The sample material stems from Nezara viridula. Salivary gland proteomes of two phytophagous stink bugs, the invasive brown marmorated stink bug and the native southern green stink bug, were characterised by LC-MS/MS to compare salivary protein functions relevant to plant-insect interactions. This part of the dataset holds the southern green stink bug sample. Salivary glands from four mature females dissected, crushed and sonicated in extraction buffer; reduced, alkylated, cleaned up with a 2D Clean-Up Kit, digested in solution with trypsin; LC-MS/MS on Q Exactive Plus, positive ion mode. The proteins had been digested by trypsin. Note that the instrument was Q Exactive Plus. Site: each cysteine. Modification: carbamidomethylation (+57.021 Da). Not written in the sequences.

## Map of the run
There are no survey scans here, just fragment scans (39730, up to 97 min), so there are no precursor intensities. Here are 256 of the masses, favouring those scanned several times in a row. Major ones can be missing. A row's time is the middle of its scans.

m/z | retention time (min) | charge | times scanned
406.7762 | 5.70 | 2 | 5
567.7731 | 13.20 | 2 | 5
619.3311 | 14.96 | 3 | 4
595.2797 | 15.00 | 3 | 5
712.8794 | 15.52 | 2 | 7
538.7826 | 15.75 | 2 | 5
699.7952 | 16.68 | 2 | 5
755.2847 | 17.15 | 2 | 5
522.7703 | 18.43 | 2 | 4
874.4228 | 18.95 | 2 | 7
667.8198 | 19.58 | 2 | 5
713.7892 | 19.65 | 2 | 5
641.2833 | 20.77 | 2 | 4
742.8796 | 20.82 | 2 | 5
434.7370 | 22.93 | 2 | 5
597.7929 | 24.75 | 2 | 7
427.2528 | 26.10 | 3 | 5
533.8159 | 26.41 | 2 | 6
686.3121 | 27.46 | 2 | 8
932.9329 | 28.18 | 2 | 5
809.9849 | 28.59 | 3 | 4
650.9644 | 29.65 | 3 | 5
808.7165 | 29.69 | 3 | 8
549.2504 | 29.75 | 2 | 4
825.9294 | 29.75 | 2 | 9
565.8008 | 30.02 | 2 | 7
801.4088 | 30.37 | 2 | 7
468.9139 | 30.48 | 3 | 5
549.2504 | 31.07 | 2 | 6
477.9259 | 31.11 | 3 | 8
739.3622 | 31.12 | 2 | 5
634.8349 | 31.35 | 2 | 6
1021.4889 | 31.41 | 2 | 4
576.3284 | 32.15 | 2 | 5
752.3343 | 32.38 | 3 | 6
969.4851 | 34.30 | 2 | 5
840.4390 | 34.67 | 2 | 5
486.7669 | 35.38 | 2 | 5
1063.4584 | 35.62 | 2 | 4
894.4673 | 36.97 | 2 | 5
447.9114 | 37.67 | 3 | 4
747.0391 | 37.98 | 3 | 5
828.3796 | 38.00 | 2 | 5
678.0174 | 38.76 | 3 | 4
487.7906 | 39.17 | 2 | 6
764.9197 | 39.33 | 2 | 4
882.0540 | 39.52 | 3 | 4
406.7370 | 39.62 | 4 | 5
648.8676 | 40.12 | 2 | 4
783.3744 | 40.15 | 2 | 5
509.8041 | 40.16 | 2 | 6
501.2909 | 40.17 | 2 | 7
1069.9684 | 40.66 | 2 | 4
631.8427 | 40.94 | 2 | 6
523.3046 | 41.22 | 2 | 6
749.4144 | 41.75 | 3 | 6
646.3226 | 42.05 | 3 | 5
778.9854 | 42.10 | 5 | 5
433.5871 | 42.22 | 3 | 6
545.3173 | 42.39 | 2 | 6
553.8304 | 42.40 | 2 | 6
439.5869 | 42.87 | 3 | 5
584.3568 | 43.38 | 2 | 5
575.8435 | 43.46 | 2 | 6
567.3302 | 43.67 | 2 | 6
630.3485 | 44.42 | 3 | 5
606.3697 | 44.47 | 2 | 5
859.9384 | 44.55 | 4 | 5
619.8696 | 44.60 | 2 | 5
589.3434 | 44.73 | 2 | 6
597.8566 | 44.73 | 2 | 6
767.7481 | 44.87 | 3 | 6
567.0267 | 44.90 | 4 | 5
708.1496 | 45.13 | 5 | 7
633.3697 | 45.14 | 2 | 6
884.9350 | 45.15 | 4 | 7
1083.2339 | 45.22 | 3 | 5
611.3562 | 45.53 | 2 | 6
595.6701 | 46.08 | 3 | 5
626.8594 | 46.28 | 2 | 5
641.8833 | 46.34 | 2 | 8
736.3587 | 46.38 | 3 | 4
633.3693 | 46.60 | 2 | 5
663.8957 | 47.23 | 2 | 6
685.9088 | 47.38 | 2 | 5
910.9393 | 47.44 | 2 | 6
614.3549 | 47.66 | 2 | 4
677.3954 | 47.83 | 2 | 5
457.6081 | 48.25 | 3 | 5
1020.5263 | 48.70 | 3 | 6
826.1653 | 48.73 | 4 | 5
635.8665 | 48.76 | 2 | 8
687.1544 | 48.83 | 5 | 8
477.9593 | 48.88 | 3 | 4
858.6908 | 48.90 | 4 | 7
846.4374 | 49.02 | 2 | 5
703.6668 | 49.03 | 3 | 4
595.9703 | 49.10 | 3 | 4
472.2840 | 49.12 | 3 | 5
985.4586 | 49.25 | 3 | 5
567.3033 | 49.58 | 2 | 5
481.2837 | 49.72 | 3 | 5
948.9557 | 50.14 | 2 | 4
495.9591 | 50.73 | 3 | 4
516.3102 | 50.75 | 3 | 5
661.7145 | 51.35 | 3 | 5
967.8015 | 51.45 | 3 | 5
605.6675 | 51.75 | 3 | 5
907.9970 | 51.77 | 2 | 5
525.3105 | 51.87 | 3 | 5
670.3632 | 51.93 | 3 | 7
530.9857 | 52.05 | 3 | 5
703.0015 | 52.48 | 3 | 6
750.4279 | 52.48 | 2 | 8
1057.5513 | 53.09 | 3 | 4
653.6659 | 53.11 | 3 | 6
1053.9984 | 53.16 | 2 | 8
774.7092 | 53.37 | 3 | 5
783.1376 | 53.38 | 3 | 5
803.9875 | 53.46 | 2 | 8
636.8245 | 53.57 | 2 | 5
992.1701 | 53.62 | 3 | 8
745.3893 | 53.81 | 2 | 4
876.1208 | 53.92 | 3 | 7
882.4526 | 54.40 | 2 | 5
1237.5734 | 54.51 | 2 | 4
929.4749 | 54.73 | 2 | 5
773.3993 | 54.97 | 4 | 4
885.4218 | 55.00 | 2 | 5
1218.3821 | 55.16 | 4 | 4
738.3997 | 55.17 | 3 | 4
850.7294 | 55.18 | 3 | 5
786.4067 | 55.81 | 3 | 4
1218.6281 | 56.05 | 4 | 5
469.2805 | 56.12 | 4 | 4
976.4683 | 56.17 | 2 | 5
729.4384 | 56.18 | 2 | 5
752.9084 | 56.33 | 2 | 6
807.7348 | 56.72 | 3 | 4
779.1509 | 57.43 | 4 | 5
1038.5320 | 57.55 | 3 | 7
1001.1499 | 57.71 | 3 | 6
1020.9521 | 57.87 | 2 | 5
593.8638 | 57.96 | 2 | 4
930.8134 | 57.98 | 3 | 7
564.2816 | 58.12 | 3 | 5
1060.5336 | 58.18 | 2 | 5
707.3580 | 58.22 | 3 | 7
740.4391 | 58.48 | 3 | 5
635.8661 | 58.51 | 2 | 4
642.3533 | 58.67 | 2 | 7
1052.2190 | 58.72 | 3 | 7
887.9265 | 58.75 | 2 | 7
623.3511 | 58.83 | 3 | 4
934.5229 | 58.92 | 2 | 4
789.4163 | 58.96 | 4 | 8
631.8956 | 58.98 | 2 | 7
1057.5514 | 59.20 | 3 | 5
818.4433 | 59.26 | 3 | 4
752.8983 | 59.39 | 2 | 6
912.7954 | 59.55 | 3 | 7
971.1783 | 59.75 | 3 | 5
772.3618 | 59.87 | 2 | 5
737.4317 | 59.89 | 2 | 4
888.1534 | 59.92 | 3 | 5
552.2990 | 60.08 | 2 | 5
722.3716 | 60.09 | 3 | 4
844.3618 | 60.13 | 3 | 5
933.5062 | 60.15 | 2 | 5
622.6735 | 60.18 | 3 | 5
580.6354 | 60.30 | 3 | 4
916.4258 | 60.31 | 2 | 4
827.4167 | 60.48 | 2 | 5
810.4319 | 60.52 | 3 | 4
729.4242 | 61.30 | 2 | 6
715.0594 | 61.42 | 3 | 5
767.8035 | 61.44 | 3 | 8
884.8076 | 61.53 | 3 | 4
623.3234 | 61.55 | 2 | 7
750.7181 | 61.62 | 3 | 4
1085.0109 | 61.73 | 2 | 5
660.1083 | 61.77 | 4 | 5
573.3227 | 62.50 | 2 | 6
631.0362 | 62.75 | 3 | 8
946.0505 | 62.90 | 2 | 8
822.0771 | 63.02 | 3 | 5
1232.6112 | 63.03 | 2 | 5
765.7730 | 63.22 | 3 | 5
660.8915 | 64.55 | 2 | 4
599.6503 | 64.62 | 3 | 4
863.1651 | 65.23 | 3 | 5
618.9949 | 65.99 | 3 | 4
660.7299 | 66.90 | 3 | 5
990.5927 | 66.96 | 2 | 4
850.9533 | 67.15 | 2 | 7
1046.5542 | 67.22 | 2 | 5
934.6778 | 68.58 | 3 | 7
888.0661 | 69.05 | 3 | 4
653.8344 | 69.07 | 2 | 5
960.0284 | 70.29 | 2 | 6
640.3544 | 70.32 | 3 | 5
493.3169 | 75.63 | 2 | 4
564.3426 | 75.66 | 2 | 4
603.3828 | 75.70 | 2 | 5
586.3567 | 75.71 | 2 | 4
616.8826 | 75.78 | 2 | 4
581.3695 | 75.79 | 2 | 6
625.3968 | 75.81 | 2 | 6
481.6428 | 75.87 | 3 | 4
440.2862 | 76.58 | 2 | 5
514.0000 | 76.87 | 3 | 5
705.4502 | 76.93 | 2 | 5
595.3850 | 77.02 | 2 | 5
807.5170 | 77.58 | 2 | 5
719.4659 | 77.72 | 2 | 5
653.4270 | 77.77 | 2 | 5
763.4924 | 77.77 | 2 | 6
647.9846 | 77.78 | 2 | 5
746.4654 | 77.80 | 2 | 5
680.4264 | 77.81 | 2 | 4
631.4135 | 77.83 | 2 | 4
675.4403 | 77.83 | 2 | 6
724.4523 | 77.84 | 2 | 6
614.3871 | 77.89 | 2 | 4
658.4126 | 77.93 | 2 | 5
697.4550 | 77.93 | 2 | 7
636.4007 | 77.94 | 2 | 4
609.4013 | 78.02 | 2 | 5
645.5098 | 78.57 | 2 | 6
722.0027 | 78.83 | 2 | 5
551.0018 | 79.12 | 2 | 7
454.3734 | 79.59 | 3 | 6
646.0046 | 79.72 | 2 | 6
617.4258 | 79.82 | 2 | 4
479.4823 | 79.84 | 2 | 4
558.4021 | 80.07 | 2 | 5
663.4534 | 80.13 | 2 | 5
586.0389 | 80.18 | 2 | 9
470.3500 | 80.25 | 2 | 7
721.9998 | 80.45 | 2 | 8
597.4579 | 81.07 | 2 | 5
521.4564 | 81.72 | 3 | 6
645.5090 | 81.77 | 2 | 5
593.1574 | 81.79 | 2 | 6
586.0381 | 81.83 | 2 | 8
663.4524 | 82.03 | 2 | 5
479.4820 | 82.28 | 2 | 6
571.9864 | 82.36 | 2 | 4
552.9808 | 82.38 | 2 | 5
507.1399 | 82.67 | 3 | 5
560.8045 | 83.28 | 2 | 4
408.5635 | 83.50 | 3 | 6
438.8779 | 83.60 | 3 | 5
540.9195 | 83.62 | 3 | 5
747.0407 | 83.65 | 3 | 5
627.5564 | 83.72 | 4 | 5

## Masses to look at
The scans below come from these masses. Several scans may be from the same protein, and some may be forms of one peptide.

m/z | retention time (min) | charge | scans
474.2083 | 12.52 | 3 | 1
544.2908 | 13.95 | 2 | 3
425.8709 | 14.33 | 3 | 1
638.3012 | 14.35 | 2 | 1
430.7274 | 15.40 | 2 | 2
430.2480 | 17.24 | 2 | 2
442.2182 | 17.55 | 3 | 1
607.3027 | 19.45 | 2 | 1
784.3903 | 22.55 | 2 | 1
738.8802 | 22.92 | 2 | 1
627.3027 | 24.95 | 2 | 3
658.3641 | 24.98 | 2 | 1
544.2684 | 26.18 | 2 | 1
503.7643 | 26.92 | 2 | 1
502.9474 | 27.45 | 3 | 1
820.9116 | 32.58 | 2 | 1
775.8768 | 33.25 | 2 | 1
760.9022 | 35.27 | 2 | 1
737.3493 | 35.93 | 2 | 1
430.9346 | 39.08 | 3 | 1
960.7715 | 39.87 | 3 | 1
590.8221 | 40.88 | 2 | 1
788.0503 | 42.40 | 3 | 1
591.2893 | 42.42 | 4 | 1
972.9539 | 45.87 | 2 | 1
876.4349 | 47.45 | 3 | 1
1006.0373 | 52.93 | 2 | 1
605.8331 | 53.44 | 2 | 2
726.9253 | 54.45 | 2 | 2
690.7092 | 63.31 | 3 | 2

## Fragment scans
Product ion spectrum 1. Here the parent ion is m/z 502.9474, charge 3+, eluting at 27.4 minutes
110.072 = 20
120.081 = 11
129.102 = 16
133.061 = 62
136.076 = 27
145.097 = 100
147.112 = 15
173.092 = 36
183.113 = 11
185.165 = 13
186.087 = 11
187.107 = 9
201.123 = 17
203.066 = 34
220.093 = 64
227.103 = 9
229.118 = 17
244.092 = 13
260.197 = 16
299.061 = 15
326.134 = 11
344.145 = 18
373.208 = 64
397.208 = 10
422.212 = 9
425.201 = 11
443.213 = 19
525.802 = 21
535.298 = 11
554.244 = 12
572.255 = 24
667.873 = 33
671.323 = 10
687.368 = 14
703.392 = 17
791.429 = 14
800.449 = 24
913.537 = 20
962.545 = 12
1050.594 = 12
First choice: TAANVHLLSNIPEK, 0.99
Source protein: Apolipophorin (NEZAVI_LOCUS2652, A0A9P0E3J0)
Peak identities: 147.11 [y1], 373.21 [y3], 187.11 [y3 2+], 687.37 [y6], 800.45 [y7], 913.54 [y8], 1050.59 [y9], 525.80 [y9 2+], 667.87 [y12 2+], 703.39 [y13 2+], 173.09 [b2], 129.10 [y1-H2O], 145.10 [a2], 183.11 [int(LS-H2O)], 186.09 [int(AN)], 201.12 [int(LS)], 227.10 [int(PE)], 422.21 [int(ANVH)], 110.07 [H immonium]

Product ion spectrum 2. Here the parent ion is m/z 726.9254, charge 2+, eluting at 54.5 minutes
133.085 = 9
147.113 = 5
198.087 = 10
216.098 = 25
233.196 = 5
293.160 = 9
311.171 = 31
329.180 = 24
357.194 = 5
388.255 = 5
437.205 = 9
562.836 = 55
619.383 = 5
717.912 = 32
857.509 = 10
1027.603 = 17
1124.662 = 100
First choice: QSLPGLNEILAGIK, 0.90
Source protein: Apolipophorin (NEZAVI_LOCUS2652, A0A9P0E3J0)
Peak identities: 147.11 [y1], 388.26 [y4], 857.51 [y8], 1027.60 [y10], 1124.66 [y11], 562.84 [y11 2+], 619.38 [y12 2+], 216.10 [b2], 329.18 [b3], 198.09 [b2-H2O], 311.17 [b3-H2O], 717.91 [precursor-H2O 2+]

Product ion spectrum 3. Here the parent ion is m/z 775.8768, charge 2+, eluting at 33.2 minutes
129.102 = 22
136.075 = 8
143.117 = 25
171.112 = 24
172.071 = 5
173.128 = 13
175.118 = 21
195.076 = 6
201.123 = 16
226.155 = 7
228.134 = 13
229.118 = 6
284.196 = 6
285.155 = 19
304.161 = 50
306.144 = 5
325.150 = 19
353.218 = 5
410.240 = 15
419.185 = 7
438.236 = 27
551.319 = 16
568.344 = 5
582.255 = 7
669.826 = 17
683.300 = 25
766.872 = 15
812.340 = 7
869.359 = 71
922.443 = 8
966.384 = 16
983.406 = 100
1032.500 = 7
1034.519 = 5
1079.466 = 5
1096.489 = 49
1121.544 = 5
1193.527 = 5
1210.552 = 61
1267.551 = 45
First choice: GLLGNLNGETYDER, 0.99
Source protein: Apolipophorin (NEZAVI_LOCUS2652, A0A9P0E3J0)
Peak identities: 175.12 [y1], 304.16 [y2], 419.19 [y3], 582.26 [y4], 683.30 [y5], 812.34 [y6], 869.36 [y7], 983.41 [y8], 1096.49 [y9], 1267.55 [y11], 171.11 [b2], 284.20 [b3], 568.34 [b6], 966.38 [y8-NH3], 1079.47 [y9-NH3], 438.24 [b5-NH3], 551.32 [b6-NH3], 143.12 [a2], 766.87 [precursor-H2O 2+], 172.07 [int(GN)], 228.13 [int(NL)], 285.16 [int(LGN)], 136.08 [Y immonium]

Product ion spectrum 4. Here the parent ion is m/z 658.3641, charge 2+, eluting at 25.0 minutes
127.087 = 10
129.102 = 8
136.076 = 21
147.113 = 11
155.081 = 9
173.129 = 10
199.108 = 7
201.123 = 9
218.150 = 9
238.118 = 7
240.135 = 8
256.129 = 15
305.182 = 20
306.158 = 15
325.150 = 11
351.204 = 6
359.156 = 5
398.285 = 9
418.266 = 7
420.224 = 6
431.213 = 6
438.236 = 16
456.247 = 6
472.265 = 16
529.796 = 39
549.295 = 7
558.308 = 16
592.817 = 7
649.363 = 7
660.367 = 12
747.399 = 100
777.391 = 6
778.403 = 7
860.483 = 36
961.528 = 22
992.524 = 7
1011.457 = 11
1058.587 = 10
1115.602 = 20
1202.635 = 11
First choice: LSGPTISNQLSAK, 0.99
Source protein: Apolipophorin (NEZAVI_LOCUS2652, A0A9P0E3J0)
Peak identities: 147.11 [y1], 218.15 [y2], 305.18 [y3], 418.27 [y4], 660.37 [y6], 747.40 [y7], 860.48 [y8], 961.53 [y9], 1058.59 [y10], 529.80 [y10 2+], 1115.60 [y11], 558.31 [y11 2+], 1202.64 [y12], 201.12 [b2], 456.25 [b5], 129.10 [y1-H2O], 472.27 [y9-H2O 2+], 592.82 [y12-H2O 2+], 240.14 [b3-H2O], 438.24 [b5-H2O], 173.13 [a2], 649.36 [precursor-H2O 2+], 127.09 [int(GP-CO)], 155.08 [int(GP)], 199.11 [int(PT)], 238.12 [int(GPT-H2O)], 256.13 [int(GPT)]

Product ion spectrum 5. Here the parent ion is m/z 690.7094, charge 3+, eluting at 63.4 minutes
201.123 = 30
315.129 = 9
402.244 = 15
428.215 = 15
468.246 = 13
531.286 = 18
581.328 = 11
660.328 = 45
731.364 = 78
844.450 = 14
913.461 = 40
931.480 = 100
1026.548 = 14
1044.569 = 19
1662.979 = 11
First choice: EVTGVLGEQIISIAEELNR, 0.90
Source protein: Apolipophorin (NEZAVI_LOCUS2652, A0A9P0E3J0)
Peak identities: 402.24 [y3], 531.29 [y4], 660.33 [y5], 731.36 [y6], 844.45 [y7], 931.48 [y8], 1044.57 [y9], 913.46 [b9], 1026.55 [b10], 468.25 [b5-H2O], 581.33 [b6-H2O], 201.12 [a2], 315.13 [int(GEQ)], 428.22 [int(LGEQ)]

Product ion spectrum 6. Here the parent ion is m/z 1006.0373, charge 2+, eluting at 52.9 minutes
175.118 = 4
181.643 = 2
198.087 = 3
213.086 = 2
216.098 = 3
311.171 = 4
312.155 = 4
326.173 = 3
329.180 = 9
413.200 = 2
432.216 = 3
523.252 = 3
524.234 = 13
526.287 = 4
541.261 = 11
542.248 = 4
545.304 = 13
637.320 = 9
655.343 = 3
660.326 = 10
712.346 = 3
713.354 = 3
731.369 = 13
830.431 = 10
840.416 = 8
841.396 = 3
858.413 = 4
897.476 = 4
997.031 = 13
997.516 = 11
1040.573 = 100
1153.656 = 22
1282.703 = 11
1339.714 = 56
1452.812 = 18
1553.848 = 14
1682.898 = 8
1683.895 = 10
First choice: QSIETLGELPIVADIQER, 0.99
Source protein: Apolipophorin (NEZAVI_LOCUS2652, A0A9P0E3J0)
Peak identities: 175.12 [y1], 432.22 [y3], 545.30 [y4], 660.33 [y5], 731.37 [y6], 830.43 [y7], 1040.57 [y9], 1153.66 [y10], 1282.70 [y11], 1339.71 [y12], 1452.81 [y13], 1553.85 [y14], 1682.90 [y15], 216.10 [b2], 329.18 [b3], 858.41 [b8], 713.35 [y6-H2O], 198.09 [b2-H2O], 311.17 [b3-H2O], 312.16 [b3-NH3], 541.26 [b5-H2O], 542.25 [b5-NH3], 712.35 [b7-NH3], 840.42 [b8-H2O], 841.40 [b8-NH3], 997.03 [precursor-H2O 2+], 997.52 [precursor-NH3 2+], 1683.90 [y15 iso1]

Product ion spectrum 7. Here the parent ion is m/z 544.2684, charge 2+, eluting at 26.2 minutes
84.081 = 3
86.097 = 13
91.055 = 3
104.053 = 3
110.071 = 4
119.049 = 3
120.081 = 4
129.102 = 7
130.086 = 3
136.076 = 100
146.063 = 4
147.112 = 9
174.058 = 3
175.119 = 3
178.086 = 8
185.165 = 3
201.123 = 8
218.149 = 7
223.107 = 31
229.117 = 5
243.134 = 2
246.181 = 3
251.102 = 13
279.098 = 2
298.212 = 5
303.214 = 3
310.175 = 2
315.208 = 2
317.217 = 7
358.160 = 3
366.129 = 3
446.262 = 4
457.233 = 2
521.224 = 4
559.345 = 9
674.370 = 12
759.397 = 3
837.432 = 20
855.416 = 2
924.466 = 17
First choice: YSYDIEVAK, 0.99
Source protein: Apolipophorin (NEZAVI_LOCUS2652, A0A9P0E3J0)
Peak identities: 147.11 [y1], 218.15 [y2], 317.22 [y3], 446.26 [y4], 559.35 [y5], 674.37 [y6], 837.43 [y7], 924.47 [y8], 251.10 [b2], 129.10 [y1-H2O], 130.09 [y1-NH3], 201.12 [y2-NH3], 223.11 [a2], 229.12 [int(DI)], 243.13 [int(IE)], 279.10 [int(YD)], 358.16 [int(DIE)], 366.13 [int(SYD)], 521.22 [int(YDIE)], 84.08 [K-NH3 immonium], 86.10 [L/I immonium], 136.08 [Y immonium]

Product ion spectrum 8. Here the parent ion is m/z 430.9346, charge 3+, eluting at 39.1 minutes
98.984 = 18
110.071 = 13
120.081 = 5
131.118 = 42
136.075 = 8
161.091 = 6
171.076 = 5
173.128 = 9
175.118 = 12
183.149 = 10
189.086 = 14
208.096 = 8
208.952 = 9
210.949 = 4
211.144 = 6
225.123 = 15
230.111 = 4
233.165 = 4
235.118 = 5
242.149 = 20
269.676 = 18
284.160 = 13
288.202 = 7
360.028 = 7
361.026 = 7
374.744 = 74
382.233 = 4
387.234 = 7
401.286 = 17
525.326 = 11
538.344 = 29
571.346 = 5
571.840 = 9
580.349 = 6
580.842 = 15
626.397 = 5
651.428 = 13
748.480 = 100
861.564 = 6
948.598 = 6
First choice: LQTSLPLHLLR, 0.99
Source protein: Apolipophorin (NEZAVI_LOCUS2652, A0A9P0E3J0)
Peak identities: 175.12 [y1], 288.20 [y2], 401.29 [y3], 538.34 [y4], 269.68 [y4 2+], 651.43 [y5], 748.48 [y6], 374.74 [y6 2+], 861.56 [y7], 948.60 [y8], 525.33 [y9 2+], 242.15 [b2], 580.35 [y10-H2O 2+], 580.84 [y10-NH3 2+], 225.12 [b2-NH3], 161.09 [int(TS-CO)], 171.08 [int(TS-H2O)], 183.15 [int(LP-CO)], 189.09 [int(TS)], 211.14 [int(LP)], 230.11 [int(QT)], 110.07 [H immonium]

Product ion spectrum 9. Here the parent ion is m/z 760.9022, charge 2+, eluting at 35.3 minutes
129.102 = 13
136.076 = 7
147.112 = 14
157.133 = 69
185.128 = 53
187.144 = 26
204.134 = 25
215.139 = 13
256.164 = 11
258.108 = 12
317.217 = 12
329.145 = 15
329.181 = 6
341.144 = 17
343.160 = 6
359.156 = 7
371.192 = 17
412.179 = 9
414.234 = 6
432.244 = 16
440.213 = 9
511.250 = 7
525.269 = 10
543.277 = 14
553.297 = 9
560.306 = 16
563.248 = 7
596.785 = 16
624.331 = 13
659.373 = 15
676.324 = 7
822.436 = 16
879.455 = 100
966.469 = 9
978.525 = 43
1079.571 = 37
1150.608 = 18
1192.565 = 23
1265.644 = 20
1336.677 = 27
First choice: AIADATVGYVQDIGK, 0.99
Source protein: Apolipophorin (NEZAVI_LOCUS2652, A0A9P0E3J0)
Peak identities: 147.11 [y1], 204.13 [y2], 317.22 [y3], 432.24 [y4], 560.31 [y5], 659.37 [y6], 822.44 [y7], 879.46 [y8], 978.53 [y9], 1079.57 [y10], 1150.61 [y11], 1265.64 [y12], 1336.68 [y13], 185.13 [b2], 256.16 [b3], 371.19 [b4], 543.28 [b6], 129.10 [y1-H2O], 414.23 [y4-H2O], 525.27 [b6-H2O], 624.33 [b7-H2O], 157.13 [a2], 258.11 [int(ADA)], 329.18 [int(ATVG)], 343.16 [int(VQD)], 359.16 [int(ADAT)], 136.08 [Y immonium]

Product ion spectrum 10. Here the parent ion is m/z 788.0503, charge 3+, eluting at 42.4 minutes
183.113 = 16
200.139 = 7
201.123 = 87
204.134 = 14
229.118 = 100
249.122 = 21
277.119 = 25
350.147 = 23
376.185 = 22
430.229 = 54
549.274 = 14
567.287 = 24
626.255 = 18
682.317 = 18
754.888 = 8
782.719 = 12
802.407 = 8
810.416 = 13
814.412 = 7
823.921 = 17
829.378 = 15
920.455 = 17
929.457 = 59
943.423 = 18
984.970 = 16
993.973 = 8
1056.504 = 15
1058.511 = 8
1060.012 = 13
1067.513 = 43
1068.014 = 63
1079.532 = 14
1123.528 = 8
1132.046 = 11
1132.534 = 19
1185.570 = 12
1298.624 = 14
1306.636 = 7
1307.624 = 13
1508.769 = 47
First choice: VEFEPDHPIIELNFDHPEGK, 0.99
Source protein: Apolipophorin (NEZAVI_LOCUS2652, A0A9P0E3J0)
Peak identities: 204.13 [y2], 430.23 [y4], 567.29 [y5], 682.32 [y6], 829.38 [y7], 943.42 [y8], 1056.50 [y9], 1298.62 [y11], 1508.77 [y13], 754.89 [y13 2+], 929.46 [y16 2+], 993.97 [y17 2+], 1067.51 [y18 2+], 229.12 [b2], 376.19 [b3], 1306.64 [b11], 549.27 [y5-H2O], 814.41 [y14-H2O 2+], 920.46 [y16-H2O 2+], 984.97 [y17-H2O 2+], 1058.51 [y18-H2O 2+], 1123.53 [y19-NH3 2+], 201.12 [a2], 249.12 [int(EF-CO)], 277.12 [int(EF)], 350.15 [int(PDH)], 1068.01 [y18 2+ iso1]

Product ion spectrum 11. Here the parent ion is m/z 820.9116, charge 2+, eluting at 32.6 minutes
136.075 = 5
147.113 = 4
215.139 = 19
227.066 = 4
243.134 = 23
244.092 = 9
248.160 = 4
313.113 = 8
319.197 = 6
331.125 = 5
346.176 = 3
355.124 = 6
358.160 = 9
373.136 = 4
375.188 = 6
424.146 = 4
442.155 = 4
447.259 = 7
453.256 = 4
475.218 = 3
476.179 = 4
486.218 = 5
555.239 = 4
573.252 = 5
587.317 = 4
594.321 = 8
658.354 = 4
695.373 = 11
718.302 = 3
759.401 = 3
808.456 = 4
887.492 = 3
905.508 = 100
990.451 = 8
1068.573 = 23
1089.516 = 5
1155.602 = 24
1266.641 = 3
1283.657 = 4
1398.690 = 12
First choice: IEDQSYPLTFQATK, 0.99
Source protein: Apolipophorin (NEZAVI_LOCUS2652, A0A9P0E3J0)
Peak identities: 147.11 [y1], 248.16 [y2], 319.20 [y3], 447.26 [y4], 594.32 [y5], 695.37 [y6], 808.46 [y7], 905.51 [y8], 453.26 [y8 2+], 1068.57 [y9], 1155.60 [y10], 1283.66 [y11], 1398.69 [y12], 243.13 [b2], 358.16 [b3], 486.22 [b4], 573.25 [b5], 887.49 [y8-H2O], 1266.64 [y11-NH3], 555.24 [b5-H2O], 718.30 [b6-H2O], 215.14 [a2], 244.09 [int(DQ)], 313.11 [int(DQS-H2O)], 331.13 [int(DQS)], 355.12 [int(EDQ-H2O)], 373.14 [int(EDQ)], 587.32 [int(PLTFQ)], 658.35 [int(PLTFQA)], 136.08 [Y immonium]

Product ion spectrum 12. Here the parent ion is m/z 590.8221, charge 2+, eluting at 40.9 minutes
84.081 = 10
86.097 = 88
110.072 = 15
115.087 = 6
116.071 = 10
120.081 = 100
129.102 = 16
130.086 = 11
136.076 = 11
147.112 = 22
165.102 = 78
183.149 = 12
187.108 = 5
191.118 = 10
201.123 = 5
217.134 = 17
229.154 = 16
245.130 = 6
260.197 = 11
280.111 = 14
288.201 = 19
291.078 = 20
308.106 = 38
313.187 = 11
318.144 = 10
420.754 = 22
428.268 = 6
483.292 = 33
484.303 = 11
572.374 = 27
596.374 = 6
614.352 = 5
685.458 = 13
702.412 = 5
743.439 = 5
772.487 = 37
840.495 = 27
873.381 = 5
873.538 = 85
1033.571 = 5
First choice: FCTSIAQLIK, 0.99
Source protein: Apolipophorin (NEZAVI_LOCUS2652, A0A9P0E3J0)
Peak identities: 147.11 [y1], 260.20 [y2], 572.37 [y5], 685.46 [y6], 772.49 [y7], 873.54 [y8], 1033.57 [y9], 308.11 [b2], 129.10 [y1-H2O], 130.09 [y1-NH3], 428.27 [y8-H2O 2+], 280.11 [a2], 201.12 [int(SI)], 313.19 [int(IAQ)], 84.08 [K-NH3 immonium], 86.10 [L/I immonium], 120.08 [F immonium]

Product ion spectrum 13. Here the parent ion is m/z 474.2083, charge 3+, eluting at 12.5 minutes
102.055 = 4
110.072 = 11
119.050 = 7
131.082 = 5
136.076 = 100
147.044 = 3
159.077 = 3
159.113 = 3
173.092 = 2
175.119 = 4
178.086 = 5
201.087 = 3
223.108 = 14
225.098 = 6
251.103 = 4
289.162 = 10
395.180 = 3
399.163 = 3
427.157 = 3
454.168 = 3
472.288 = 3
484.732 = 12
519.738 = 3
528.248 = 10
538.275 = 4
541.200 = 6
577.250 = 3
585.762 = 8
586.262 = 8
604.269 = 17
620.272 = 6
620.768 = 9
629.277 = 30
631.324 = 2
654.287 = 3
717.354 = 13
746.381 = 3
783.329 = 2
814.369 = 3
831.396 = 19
First choice: YSDSHNLEGENR, 0.99
Source protein: Apolipophorin (NEZAVI_LOCUS2652, A0A9P0E3J0)
Peak identities: 175.12 [y1], 289.16 [y2], 604.27 [y5], 717.35 [y6], 831.40 [y7], 484.73 [y8 2+], 528.25 [y9 2+], 585.76 [y10 2+], 629.28 [y11 2+], 251.10 [b2], 586.26 [y5-H2O], 814.37 [y7-NH3], 519.74 [y9-NH3 2+], 577.25 [y10-NH3 2+], 620.27 [y11-H2O 2+], 620.77 [y11-NH3 2+], 223.11 [a2], 225.10 [int(SH)], 427.16 [int(SDSH)], 454.17 [int(DSHN)], 102.06 [E immonium], 110.07 [H immonium], 136.08 [Y immonium]

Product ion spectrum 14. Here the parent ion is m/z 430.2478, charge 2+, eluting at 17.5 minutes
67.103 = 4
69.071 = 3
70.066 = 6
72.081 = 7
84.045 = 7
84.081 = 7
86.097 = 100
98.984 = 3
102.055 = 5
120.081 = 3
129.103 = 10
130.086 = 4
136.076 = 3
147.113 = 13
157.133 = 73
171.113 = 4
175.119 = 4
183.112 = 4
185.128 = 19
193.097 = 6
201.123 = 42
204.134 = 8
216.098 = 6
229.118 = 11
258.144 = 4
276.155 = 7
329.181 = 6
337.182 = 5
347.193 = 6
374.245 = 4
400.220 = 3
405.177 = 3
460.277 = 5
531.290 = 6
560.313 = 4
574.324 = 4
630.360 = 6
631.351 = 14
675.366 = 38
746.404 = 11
First choice: AITNLAEK, 0.95
Source protein: Apolipophorin (NEZAVI_LOCUS2652, A0A9P0E3J0)
Peak identities: 147.11 [y1], 276.16 [y2], 347.19 [y3], 460.28 [y4], 574.32 [y5], 675.37 [y6], 185.13 [b2], 400.22 [b4], 129.10 [y1-H2O], 130.09 [y1-NH3], 258.14 [y2-H2O], 329.18 [y3-H2O], 157.13 [a2], 216.10 [int(TN)], 84.05 [E-H2O immonium], 84.08 [K-NH3 immonium], 86.10 [L/I immonium], 102.06 [E immonium]

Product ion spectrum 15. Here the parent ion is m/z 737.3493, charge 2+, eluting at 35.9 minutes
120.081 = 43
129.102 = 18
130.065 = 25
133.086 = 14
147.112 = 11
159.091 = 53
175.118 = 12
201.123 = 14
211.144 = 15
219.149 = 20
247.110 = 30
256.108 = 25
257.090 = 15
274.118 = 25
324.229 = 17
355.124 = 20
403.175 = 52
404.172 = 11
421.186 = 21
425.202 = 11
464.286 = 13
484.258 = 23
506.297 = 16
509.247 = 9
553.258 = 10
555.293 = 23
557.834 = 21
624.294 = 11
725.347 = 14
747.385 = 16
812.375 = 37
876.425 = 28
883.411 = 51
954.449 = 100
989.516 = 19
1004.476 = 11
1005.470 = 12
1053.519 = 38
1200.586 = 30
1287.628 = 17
First choice: WSFVAASTAQYDK, 0.90
Source protein: Apolipophorin (NEZAVI_LOCUS2652, A0A9P0E3J0)
Peak identities: 147.11 [y1], 425.20 [y3], 553.26 [y4], 624.29 [y5], 725.35 [y6], 812.38 [y7], 883.41 [y8], 954.45 [y9], 1053.52 [y10], 1200.59 [y11], 1287.63 [y12], 274.12 [b2], 421.19 [b3], 129.10 [y1-H2O], 256.11 [b2-H2O], 403.18 [b3-H2O], 120.08 [F immonium], 159.09 [W immonium]

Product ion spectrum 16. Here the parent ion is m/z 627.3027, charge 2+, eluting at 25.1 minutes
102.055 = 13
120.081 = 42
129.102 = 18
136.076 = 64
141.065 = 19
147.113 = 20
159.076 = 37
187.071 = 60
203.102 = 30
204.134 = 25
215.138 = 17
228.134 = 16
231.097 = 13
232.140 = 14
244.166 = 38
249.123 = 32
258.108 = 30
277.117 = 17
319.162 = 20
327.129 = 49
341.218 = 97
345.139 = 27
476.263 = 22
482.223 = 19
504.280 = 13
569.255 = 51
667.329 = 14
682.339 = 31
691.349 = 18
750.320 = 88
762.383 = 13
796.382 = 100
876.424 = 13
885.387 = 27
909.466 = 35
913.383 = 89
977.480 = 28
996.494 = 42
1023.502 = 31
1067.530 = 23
First choice: ADASINLSYDGK, 0.99
Source protein: Apolipophorin (NEZAVI_LOCUS2652, A0A9P0E3J0)
Peak identities: 147.11 [y1], 204.13 [y2], 319.16 [y3], 482.22 [y4], 569.26 [y5], 682.34 [y6], 796.38 [y7], 909.47 [y8], 996.49 [y9], 1067.53 [y10], 187.07 [b2], 258.11 [b3], 345.14 [b4], 129.10 [y1-H2O], 327.13 [b4-H2O], 159.08 [a2], 228.13 [int(IN)], 136.08 [Y immonium]
Probable second peptide in the scan: RDWYEYPPK (2+, m/z 627.30): 244.17 [y2], 341.22 [y3], 504.28 [y4], 750.32 [b5], 913.38 [b6]

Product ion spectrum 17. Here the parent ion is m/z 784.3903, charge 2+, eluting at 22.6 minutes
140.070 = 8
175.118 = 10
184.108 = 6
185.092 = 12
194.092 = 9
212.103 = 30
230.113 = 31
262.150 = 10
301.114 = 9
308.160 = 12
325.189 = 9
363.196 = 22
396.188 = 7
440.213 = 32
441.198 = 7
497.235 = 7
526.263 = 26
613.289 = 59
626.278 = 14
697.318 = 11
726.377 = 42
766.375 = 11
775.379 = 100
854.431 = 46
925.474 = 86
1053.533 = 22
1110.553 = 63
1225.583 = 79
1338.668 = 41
First choice: QTIDGQAQLSYTSR, 0.99
Source protein: Apolipophorin (NEZAVI_LOCUS2652, A0A9P0E3J0)
Peak identities: 175.12 [y1], 262.15 [y2], 363.20 [y3], 526.26 [y4], 613.29 [y5], 726.38 [y6], 854.43 [y7], 925.47 [y8], 1053.53 [y9], 1110.55 [y10], 1225.58 [y11], 1338.67 [y12], 230.11 [b2], 212.10 [b2-H2O], 325.19 [b3-H2O], 440.21 [b4-H2O], 441.20 [b4-NH3], 497.24 [b5-H2O], 626.28 [b6-NH3], 697.32 [b7-NH3], 775.38 [precursor-H2O 2+], 301.11 [int(DGQ)]

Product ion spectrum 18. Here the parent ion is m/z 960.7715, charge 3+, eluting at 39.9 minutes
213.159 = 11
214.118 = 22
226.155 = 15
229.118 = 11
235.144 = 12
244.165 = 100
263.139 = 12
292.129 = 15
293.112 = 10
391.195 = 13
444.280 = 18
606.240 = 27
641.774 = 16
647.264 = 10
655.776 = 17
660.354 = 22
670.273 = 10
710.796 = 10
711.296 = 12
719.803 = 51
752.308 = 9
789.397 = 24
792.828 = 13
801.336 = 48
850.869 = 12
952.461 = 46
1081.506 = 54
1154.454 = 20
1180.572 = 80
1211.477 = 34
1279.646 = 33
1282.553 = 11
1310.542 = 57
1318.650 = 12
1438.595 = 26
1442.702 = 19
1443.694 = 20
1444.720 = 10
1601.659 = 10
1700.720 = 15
First choice: VNVEGHCENDGVQYVVEYETDSIPK, 0.99
Source protein: Apolipophorin (NEZAVI_LOCUS2652, A0A9P0E3J0)
Peak identities: 244.17 [y2], 444.28 [y4], 660.35 [y6], 789.40 [y7], 952.46 [y8], 1081.51 [y9], 1180.57 [y10], 1279.65 [y11], 1442.70 [y12], 214.12 [b2], 1154.45 [b10], 1211.48 [b11], 606.24 [b11 2+], 1310.54 [b12], 655.78 [b12 2+], 1438.60 [b13], 719.80 [b13 2+], 1601.66 [b14], 801.34 [b14 2+], 1700.72 [b15], 850.87 [b15 2+], 226.16 [y2-H2O], 647.26 [b12-NH3 2+], 710.80 [b13-H2O 2+], 711.30 [b13-NH3 2+], 792.83 [b14-NH3 2+], 1282.55 [a12], 229.12 [int(VE)], 235.14 [int(YV-CO)], 263.14 [int(YV)], 292.13 [int(QY)], 293.11 [int(EY)], 391.20 [int(VQY)], 1443.69 [y12 iso1]

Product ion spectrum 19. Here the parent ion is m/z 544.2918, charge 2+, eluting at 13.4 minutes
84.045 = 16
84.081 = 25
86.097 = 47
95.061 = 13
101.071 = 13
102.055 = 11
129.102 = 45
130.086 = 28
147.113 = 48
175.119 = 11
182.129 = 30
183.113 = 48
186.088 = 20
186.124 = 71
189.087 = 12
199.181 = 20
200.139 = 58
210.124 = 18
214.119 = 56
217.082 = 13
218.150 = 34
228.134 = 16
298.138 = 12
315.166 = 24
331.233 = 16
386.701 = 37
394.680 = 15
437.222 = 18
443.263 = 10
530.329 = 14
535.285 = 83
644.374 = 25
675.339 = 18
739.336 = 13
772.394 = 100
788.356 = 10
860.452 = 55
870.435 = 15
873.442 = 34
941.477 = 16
First choice: QVSENAQLAK, 0.99
Source protein: Apolipophorin (NEZAVI_LOCUS2652, A0A9P0E3J0)
Peak identities: 147.11 [y1], 218.15 [y2], 331.23 [y3], 530.33 [y5], 644.37 [y6], 860.45 [y8], 228.13 [b2], 315.17 [b3], 870.44 [b8], 941.48 [b9], 129.10 [y1-H2O], 130.09 [y1-NH3], 210.12 [b2-H2O], 298.14 [b3-NH3], 739.34 [b7-H2O], 101.07 [a1], 200.14 [a2], 535.29 [precursor-H2O 2+], 186.09 [int(NA)], 189.09 [int(SE-CO)], 217.08 [int(SE)], 84.05 [E-H2O immonium], 84.08 [K-NH3 immonium], 86.10 [L/I immonium], 102.06 [E immonium]

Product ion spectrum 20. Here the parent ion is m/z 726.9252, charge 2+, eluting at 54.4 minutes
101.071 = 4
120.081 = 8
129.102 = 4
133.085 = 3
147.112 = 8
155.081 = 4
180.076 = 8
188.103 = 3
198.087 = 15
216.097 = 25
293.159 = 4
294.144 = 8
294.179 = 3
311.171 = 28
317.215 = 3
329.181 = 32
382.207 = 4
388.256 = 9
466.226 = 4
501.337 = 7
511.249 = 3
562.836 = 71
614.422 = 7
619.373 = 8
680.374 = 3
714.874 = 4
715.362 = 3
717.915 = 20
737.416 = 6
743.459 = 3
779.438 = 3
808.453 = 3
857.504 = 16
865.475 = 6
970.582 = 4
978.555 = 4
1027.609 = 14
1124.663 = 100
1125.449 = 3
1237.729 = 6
The same precursor as scan 2 and at about the same time. Recurring here: scan 2's b3, y1, y4, y8, y10, y11, y11 2+ and y12 2+.
First choice: QSLPGLNEILAGIK, 0.99
Source protein: Apolipophorin (NEZAVI_LOCUS2652, A0A9P0E3J0)
Peak identities: 147.11 [y1], 317.22 [y3], 388.26 [y4], 501.34 [y5], 614.42 [y6], 743.46 [y7], 857.50 [y8], 970.58 [y9], 1027.61 [y10], 1124.66 [y11], 562.84 [y11 2+], 1237.73 [y12], 619.37 [y12 2+], 216.10 [b2], 329.18 [b3], 129.10 [y1-H2O], 198.09 [b2-H2O], 311.17 [b3-H2O], 466.23 [b5-NH3], 101.07 [a1], 188.10 [a2], 717.92 [precursor-H2O 2+], 155.08 [int(PG)], 382.21 [int(PGLN)], 511.25 [int(PGLNE)]

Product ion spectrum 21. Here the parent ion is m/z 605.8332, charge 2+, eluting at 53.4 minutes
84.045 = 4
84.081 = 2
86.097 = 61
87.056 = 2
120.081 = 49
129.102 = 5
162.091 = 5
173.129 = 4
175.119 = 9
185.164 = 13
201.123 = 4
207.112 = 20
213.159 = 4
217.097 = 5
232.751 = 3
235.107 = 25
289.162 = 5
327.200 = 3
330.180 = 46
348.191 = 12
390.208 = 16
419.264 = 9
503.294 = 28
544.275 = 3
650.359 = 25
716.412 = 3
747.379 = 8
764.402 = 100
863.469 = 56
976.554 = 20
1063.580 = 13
First choice: FSLVNFLTNR, 0.99
Source protein: Apolipophorin (NEZAVI_LOCUS2652, A0A9P0E3J0)
Peak identities: 175.12 [y1], 289.16 [y2], 390.21 [y3], 503.29 [y4], 650.36 [y5], 764.40 [y6], 863.47 [y7], 976.55 [y8], 1063.58 [y9], 235.11 [b2], 348.19 [b3], 747.38 [y6-NH3], 217.10 [b2-H2O], 330.18 [b3-H2O], 544.28 [b5-NH3], 207.11 [a2], 173.13 [int(SL-CO)], 185.16 [int(LV-CO)], 201.12 [int(SL)], 213.16 [int(LV)], 327.20 [int(LVN)], 86.10 [L/I immonium], 87.06 [N immonium], 120.08 [F immonium]

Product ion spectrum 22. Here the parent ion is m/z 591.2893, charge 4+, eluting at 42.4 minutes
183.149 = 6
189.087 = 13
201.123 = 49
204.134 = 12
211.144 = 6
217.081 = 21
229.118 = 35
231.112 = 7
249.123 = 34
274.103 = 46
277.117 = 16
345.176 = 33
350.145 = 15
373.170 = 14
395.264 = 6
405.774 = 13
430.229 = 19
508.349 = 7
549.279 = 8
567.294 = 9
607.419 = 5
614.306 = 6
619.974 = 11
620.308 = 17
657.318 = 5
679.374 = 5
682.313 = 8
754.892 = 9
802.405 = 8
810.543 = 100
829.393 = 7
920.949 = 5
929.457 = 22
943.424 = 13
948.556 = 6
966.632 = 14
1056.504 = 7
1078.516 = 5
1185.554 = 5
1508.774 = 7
Same neutral mass as scan 10, in a different charge state and at about the same time. The peaks in common include scan 10's y4, y5, y6, y8, y9, y13, y13 2+ and y16 2+.
First choice: VEFEPDHPIIELNFDHPEGK, 0.99
Source protein: Apolipophorin (NEZAVI_LOCUS2652, A0A9P0E3J0)
Peak identities: 204.13 [y2], 430.23 [y4], 567.29 [y5], 682.31 [y6], 943.42 [y8], 1056.50 [y9], 1185.55 [y10], 1508.77 [y13], 754.89 [y13 2+], 549.28 [y14 3+], 929.46 [y16 2+], 619.97 [y16 3+], 229.12 [b2], 920.95 [y16-NH3 2+], 201.12 [a2], 350.15 [int(PDH)], 620.31 [y16 3+ iso1]

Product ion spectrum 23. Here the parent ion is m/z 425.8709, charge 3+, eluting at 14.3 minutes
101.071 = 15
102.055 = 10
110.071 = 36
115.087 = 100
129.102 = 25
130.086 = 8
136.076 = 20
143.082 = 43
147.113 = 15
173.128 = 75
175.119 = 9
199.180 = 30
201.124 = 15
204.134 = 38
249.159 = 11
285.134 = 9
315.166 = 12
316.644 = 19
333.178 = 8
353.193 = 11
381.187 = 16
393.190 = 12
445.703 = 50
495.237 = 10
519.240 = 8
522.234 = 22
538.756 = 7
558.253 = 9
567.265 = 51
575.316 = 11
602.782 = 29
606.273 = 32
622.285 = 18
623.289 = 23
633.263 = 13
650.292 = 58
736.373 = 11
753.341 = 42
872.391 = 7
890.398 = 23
First choice: AAGSVHFSGEEGK, 0.99
Source protein: Apolipophorin (NEZAVI_LOCUS2652, A0A9P0E3J0)
Peak identities: 147.11 [y1], 204.13 [y2], 333.18 [y3], 519.24 [y5], 606.27 [y6], 753.34 [y7], 890.40 [y8], 445.70 [y8 2+], 495.24 [y9 2+], 538.76 [y10 2+], 567.27 [y11 2+], 602.78 [y12 2+], 143.08 [b2], 129.10 [y1-H2O], 130.09 [y1-NH3], 315.17 [y3-H2O], 872.39 [y8-H2O], 115.09 [a2], 285.13 [int(HF)], 381.19 [int(GSVH)], 102.06 [E immonium], 110.07 [H immonium]

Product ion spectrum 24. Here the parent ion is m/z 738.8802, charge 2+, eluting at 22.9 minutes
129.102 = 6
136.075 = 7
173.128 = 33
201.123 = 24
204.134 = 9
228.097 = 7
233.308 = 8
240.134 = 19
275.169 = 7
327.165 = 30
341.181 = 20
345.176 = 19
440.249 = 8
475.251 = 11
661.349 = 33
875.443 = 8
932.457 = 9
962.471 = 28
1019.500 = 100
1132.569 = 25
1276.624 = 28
First choice: VTGSIGSDVSVEAAGK, 0.99
Source protein: Apolipophorin (NEZAVI_LOCUS2652, A0A9P0E3J0)
Peak identities: 204.13 [y2], 275.17 [y3], 475.25 [y5], 661.35 [y7], 875.44 [y9], 962.47 [y10], 1019.50 [y11], 1132.57 [y12], 1276.62 [y14], 201.12 [b2], 345.18 [b4], 129.10 [y1-H2O], 240.13 [b3-H2O], 327.17 [b4-H2O], 440.25 [b5-H2O], 173.13 [a2]

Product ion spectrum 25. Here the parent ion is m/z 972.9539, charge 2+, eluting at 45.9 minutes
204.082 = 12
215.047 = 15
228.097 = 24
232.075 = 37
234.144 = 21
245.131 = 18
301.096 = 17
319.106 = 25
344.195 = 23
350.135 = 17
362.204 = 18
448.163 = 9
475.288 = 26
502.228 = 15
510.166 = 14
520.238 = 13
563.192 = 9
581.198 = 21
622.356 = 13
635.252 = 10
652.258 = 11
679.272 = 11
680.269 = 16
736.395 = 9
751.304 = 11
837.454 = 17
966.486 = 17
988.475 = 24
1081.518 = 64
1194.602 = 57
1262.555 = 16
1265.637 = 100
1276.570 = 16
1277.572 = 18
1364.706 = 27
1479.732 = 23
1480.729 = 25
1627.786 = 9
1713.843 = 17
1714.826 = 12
First choice: ACSFDVALDETNFLQSK, 0.99
Source protein: Apolipophorin (NEZAVI_LOCUS2652, A0A9P0E3J0)
Peak identities: 234.14 [y2], 362.20 [y3], 475.29 [y4], 622.36 [y5], 736.40 [y6], 837.45 [y7], 966.49 [y8], 1081.52 [y9], 1194.60 [y10], 1265.64 [y11], 1364.71 [y12], 1479.73 [y13], 1713.84 [y15], 232.08 [b2], 319.11 [b3], 581.20 [b5], 680.27 [b6], 751.30 [b7], 344.20 [y3-H2O], 301.10 [b3-H2O], 448.16 [b4-H2O], 563.19 [b5-H2O], 204.08 [a2], 350.14 [int(SFD)], 510.17 [int(CSFD)], 1480.73 [y13 iso1]

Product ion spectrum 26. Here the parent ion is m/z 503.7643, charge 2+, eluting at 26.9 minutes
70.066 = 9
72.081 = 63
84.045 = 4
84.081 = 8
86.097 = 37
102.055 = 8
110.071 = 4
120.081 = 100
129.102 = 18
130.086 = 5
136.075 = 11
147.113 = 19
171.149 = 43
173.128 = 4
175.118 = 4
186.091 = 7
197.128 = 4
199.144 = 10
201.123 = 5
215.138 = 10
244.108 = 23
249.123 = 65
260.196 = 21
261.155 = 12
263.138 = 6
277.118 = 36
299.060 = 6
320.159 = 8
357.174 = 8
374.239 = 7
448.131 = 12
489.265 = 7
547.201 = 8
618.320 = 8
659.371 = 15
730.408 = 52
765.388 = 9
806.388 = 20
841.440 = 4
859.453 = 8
First choice: FEAGLDLNK, 0.99
Source protein: Apolipophorin (NEZAVI_LOCUS2652, A0A9P0E3J0)
Peak identities: 147.11 [y1], 261.16 [y2], 374.24 [y3], 489.27 [y4], 659.37 [y6], 730.41 [y7], 859.45 [y8], 277.12 [b2], 129.10 [y1-H2O], 130.09 [y1-NH3], 841.44 [y8-H2O], 249.12 [a2], 320.16 [a3], 357.17 [int(AGLD)], 84.05 [E-H2O immonium], 84.08 [K-NH3 immonium], 86.10 [L/I immonium], 102.06 [E immonium], 120.08 [F immonium]

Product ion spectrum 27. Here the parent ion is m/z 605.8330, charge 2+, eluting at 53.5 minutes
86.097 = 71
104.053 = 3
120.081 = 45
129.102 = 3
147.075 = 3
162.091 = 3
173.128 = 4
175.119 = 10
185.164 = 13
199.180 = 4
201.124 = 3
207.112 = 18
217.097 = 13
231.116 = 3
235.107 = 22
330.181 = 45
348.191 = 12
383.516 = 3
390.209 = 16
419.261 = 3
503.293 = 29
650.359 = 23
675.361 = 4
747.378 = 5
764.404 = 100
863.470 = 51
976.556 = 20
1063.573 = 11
The same precursor as scan 21 and at about the same time. Shared peaks include scan 21's b3, y1, y3, y4, y5, y6, y7 and y8.
First choice: FSLVNFLTNR, 0.99
Source protein: Apolipophorin (NEZAVI_LOCUS2652, A0A9P0E3J0)
Peak identities: 175.12 [y1], 390.21 [y3], 503.29 [y4], 650.36 [y5], 764.40 [y6], 863.47 [y7], 976.56 [y8], 235.11 [b2], 348.19 [b3], 747.38 [y6-NH3], 217.10 [b2-H2O], 330.18 [b3-H2O], 207.11 [a2], 173.13 [int(SL-CO)], 201.12 [int(SL)], 86.10 [L/I immonium], 120.08 [F immonium]

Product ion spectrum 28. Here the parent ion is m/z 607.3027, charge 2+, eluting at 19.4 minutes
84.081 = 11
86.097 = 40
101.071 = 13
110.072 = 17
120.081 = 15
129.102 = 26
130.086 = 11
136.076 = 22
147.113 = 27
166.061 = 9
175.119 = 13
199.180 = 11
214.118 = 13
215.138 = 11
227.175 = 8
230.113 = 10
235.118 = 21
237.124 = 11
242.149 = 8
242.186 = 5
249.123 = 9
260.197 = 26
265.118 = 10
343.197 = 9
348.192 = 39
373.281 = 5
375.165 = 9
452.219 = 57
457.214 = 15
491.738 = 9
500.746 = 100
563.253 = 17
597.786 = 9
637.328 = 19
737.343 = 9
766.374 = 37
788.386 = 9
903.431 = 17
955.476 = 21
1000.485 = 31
First choice: VNPHEFSVER, 0.90
Source protein: Apolipophorin (NEZAVI_LOCUS2652, A0A9P0E3J0)
Peak identities: 175.12 [y1], 637.33 [y5], 766.37 [y6], 903.43 [y7], 452.22 [y7 2+], 1000.49 [y8], 500.75 [y8 2+], 214.12 [b2], 491.74 [y8-H2O 2+], 235.12 [int(PH)], 110.07 [H immonium], 120.08 [F immonium]

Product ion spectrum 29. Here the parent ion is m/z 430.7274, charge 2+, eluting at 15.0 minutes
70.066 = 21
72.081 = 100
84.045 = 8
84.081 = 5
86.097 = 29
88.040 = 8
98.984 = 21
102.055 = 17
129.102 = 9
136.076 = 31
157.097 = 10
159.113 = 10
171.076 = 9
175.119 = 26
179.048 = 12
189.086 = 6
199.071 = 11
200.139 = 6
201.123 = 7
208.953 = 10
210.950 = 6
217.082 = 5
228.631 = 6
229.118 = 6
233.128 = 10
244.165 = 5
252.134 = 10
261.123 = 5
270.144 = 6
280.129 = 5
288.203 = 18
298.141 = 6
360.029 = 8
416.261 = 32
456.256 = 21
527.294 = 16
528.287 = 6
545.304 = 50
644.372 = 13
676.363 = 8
First choice: ESVEQIR, 0.99
Source protein: Apolipophorin (NEZAVI_LOCUS2652, A0A9P0E3J0)
Peak identities: 175.12 [y1], 288.20 [y2], 416.26 [y3], 545.30 [y4], 644.37 [y5], 217.08 [b2], 527.29 [y4-H2O], 199.07 [b2-H2O], 298.14 [b3-H2O], 102.06 [a1], 189.09 [a2], 201.12 [int(VE-CO)], 229.12 [int(VE)], 72.08 [V immonium], 84.05 [E-H2O immonium], 86.10 [L/I immonium]

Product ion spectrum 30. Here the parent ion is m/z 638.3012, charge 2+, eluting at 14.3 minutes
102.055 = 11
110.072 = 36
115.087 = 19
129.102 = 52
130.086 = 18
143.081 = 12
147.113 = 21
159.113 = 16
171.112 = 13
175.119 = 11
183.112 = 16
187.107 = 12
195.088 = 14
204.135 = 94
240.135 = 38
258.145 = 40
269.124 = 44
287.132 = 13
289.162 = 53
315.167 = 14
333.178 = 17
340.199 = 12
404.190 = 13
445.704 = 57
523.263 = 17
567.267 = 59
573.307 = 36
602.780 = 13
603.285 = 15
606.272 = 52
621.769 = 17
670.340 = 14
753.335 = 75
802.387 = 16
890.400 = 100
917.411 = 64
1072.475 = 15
Same neutral mass as scan 23, in a different charge state and at about the same time. Recurring here: scan 23's y2, y3, y6, y7, y8, y8 2+, y11 2+ and y12 2+.
First choice: AAGSVHFSGEEGK, 0.99
Source protein: Apolipophorin (NEZAVI_LOCUS2652, A0A9P0E3J0)
Peak identities: 147.11 [y1], 204.14 [y2], 333.18 [y3], 606.27 [y6], 753.34 [y7], 890.40 [y8], 445.70 [y8 2+], 567.27 [y11 2+], 602.78 [y12 2+], 143.08 [b2], 287.13 [b4], 523.26 [b6], 670.34 [b7], 1072.48 [b11], 129.10 [y1-H2O], 130.09 [y1-NH3], 187.11 [y2-NH3], 315.17 [y3-H2O], 269.12 [b4-H2O], 115.09 [a2], 102.06 [E immonium], 110.07 [H immonium], 603.29 [y12 2+ iso1]

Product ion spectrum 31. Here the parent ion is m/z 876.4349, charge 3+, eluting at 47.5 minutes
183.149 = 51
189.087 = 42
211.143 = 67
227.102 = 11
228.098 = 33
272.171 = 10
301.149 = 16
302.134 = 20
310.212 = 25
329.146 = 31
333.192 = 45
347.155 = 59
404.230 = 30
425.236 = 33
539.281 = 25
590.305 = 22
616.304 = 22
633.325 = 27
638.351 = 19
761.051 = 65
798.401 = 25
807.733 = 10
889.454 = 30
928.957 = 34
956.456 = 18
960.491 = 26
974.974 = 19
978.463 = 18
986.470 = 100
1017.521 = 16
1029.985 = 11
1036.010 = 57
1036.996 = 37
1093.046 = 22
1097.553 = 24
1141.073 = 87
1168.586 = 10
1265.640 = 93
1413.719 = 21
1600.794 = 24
First choice: STGTPLVN[+0.9840]GQASTFPAHAGELWAWK, 0.99
Source protein: Apolipophorin (NEZAVI_LOCUS2652, A0A9P0E3J0)
Peak identities: 333.19 [y2], 404.23 [y3], 590.31 [y4], 889.45 [y7], 960.49 [y8], 1097.55 [y9], 1168.59 [y10], 1265.64 [y11], 633.33 [y11 2+], 1600.79 [y14], 928.96 [y17 2+], 986.47 [y18 2+], 1036.01 [y19 2+], 1141.07 [y21 2+], 189.09 [b2], 347.16 [b4], 956.46 [b10], 228.10 [b3-H2O], 329.15 [b4-H2O], 539.28 [b6-H2O], 638.35 [b7-H2O], 183.15 [int(PL-CO)], 211.14 [int(PL)], 310.21 [int(PLV)], 425.24 [int(PLVN[+0.9840])]

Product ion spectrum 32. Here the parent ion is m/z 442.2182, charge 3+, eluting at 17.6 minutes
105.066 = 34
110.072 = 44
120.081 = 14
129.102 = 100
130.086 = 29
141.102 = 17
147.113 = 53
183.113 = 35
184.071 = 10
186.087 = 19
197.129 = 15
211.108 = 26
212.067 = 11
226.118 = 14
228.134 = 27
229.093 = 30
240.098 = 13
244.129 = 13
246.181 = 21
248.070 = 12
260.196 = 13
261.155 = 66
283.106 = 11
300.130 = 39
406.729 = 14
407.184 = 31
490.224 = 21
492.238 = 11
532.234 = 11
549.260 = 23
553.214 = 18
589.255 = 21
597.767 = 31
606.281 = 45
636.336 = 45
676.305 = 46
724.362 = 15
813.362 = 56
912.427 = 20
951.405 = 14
First choice: LNNAVHWNDNK, 0.99
Source protein: Apolipophorin (NEZAVI_LOCUS2652, A0A9P0E3J0)
Peak identities: 147.11 [y1], 261.16 [y2], 490.22 [y4], 676.31 [y5], 813.36 [y6], 407.18 [y6 2+], 912.43 [y7], 492.24 [y8 2+], 549.26 [y9 2+], 606.28 [y10 2+], 228.13 [b2], 129.10 [y1-H2O], 130.09 [y1-NH3], 244.13 [y2-NH3], 597.77 [y10-NH3 2+], 211.11 [b2-NH3], 186.09 [int(NA)], 229.09 [int(NN)], 300.13 [int(NNA)], 553.21 [int(HWND)], 110.07 [H immonium]

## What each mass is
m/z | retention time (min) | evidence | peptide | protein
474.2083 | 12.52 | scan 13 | YSDSHNLEGENR | Apolipophorin (A0A9P0E3J0)
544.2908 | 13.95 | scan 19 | QVSENAQLAK | Apolipophorin (A0A9P0E3J0)
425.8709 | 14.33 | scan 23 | AAGSVHFSGEEGK | Apolipophorin (A0A9P0E3J0)
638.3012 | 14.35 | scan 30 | AAGSVHFSGEEGK | Apolipophorin (A0A9P0E3J0)
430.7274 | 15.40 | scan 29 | ESVEQIR | Apolipophorin (A0A9P0E3J0)
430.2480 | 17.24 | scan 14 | AITNLAEK | Apolipophorin (A0A9P0E3J0)
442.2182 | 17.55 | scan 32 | LNNAVHWNDNK | Apolipophorin (A0A9P0E3J0)
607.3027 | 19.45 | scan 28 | VNPHEFSVER | Apolipophorin (A0A9P0E3J0)
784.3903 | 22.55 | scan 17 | QTIDGQAQLSYTSR | Apolipophorin (A0A9P0E3J0)
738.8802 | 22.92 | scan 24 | VTGSIGSDVSVEAAGK | Apolipophorin (A0A9P0E3J0)
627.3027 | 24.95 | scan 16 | ADASINLSYDGK | Apolipophorin (A0A9P0E3J0)
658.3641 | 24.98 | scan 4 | LSGPTISNQLSAK | Apolipophorin (A0A9P0E3J0)
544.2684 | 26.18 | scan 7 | YSYDIEVAK | Apolipophorin (A0A9P0E3J0)
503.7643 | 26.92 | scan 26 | FEAGLDLNK | Apolipophorin (A0A9P0E3J0)
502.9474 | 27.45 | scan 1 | TAANVHLLSNIPEK | Apolipophorin (A0A9P0E3J0)
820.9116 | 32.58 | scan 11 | IEDQSYPLTFQATK | Apolipophorin (A0A9P0E3J0)
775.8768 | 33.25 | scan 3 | GLLGNLNGETYDER | Apolipophorin (A0A9P0E3J0)
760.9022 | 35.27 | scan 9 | AIADATVGYVQDIGK | Apolipophorin (A0A9P0E3J0)
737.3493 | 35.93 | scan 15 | WSFVAASTAQYDK | Apolipophorin (A0A9P0E3J0)
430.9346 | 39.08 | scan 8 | LQTSLPLHLLR | Apolipophorin (A0A9P0E3J0)
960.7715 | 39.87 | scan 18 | VNVEGHCENDGVQYVVEYETDSIPK | Apolipophorin (A0A9P0E3J0)
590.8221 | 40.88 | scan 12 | FCTSIAQLIK | Apolipophorin (A0A9P0E3J0)
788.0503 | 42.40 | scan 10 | VEFEPDHPIIELNFDHPEGK | Apolipophorin (A0A9P0E3J0)
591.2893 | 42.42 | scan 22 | VEFEPDHPIIELNFDHPEGK | Apolipophorin (A0A9P0E3J0)
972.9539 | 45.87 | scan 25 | ACSFDVALDETNFLQSK | Apolipophorin (A0A9P0E3J0)
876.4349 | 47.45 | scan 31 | STGTPLVN[+0.9840]GQASTFPAHAGELWAWK | Apolipophorin (A0A9P0E3J0)
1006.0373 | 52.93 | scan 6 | QSIETLGELPIVADIQER | Apolipophorin (A0A9P0E3J0)
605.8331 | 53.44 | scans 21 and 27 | FSLVNFLTNR | Apolipophorin (A0A9P0E3J0)
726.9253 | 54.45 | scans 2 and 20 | QSLPGLNEILAGIK | Apolipophorin (A0A9P0E3J0)
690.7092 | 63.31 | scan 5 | EVTGVLGEQIISIAEELNR | Apolipophorin (A0A9P0E3J0)

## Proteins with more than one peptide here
- Scans 1, 2, 3, 4, 5, 6, 7, 8, 9, 10, 11, 12, 13, 14, 15, 16, 17, 18, 19, 20, 21, 22, 23, 24, 25, 26, 27, 28, 29, 30, 31 and 32: 28 peptides of Apolipophorin (NEZAVI_LOCUS2652, A0A9P0E3J0). These scans cover residues 1571-1582, 1616-1629, 1700-1728, 1760-1770, 1774-1798, 1801-1825, 1840-1853, 1890-1909, 2023-2046, 2062-2071, 2186-2194, 2200-2212, 2420-2445, 2465-2472, 2524-2559, 2611-2625, 2644-2661, 2754-2764, 2772-2795, 2873-2897 and 2935-2948 of its 3345 residues.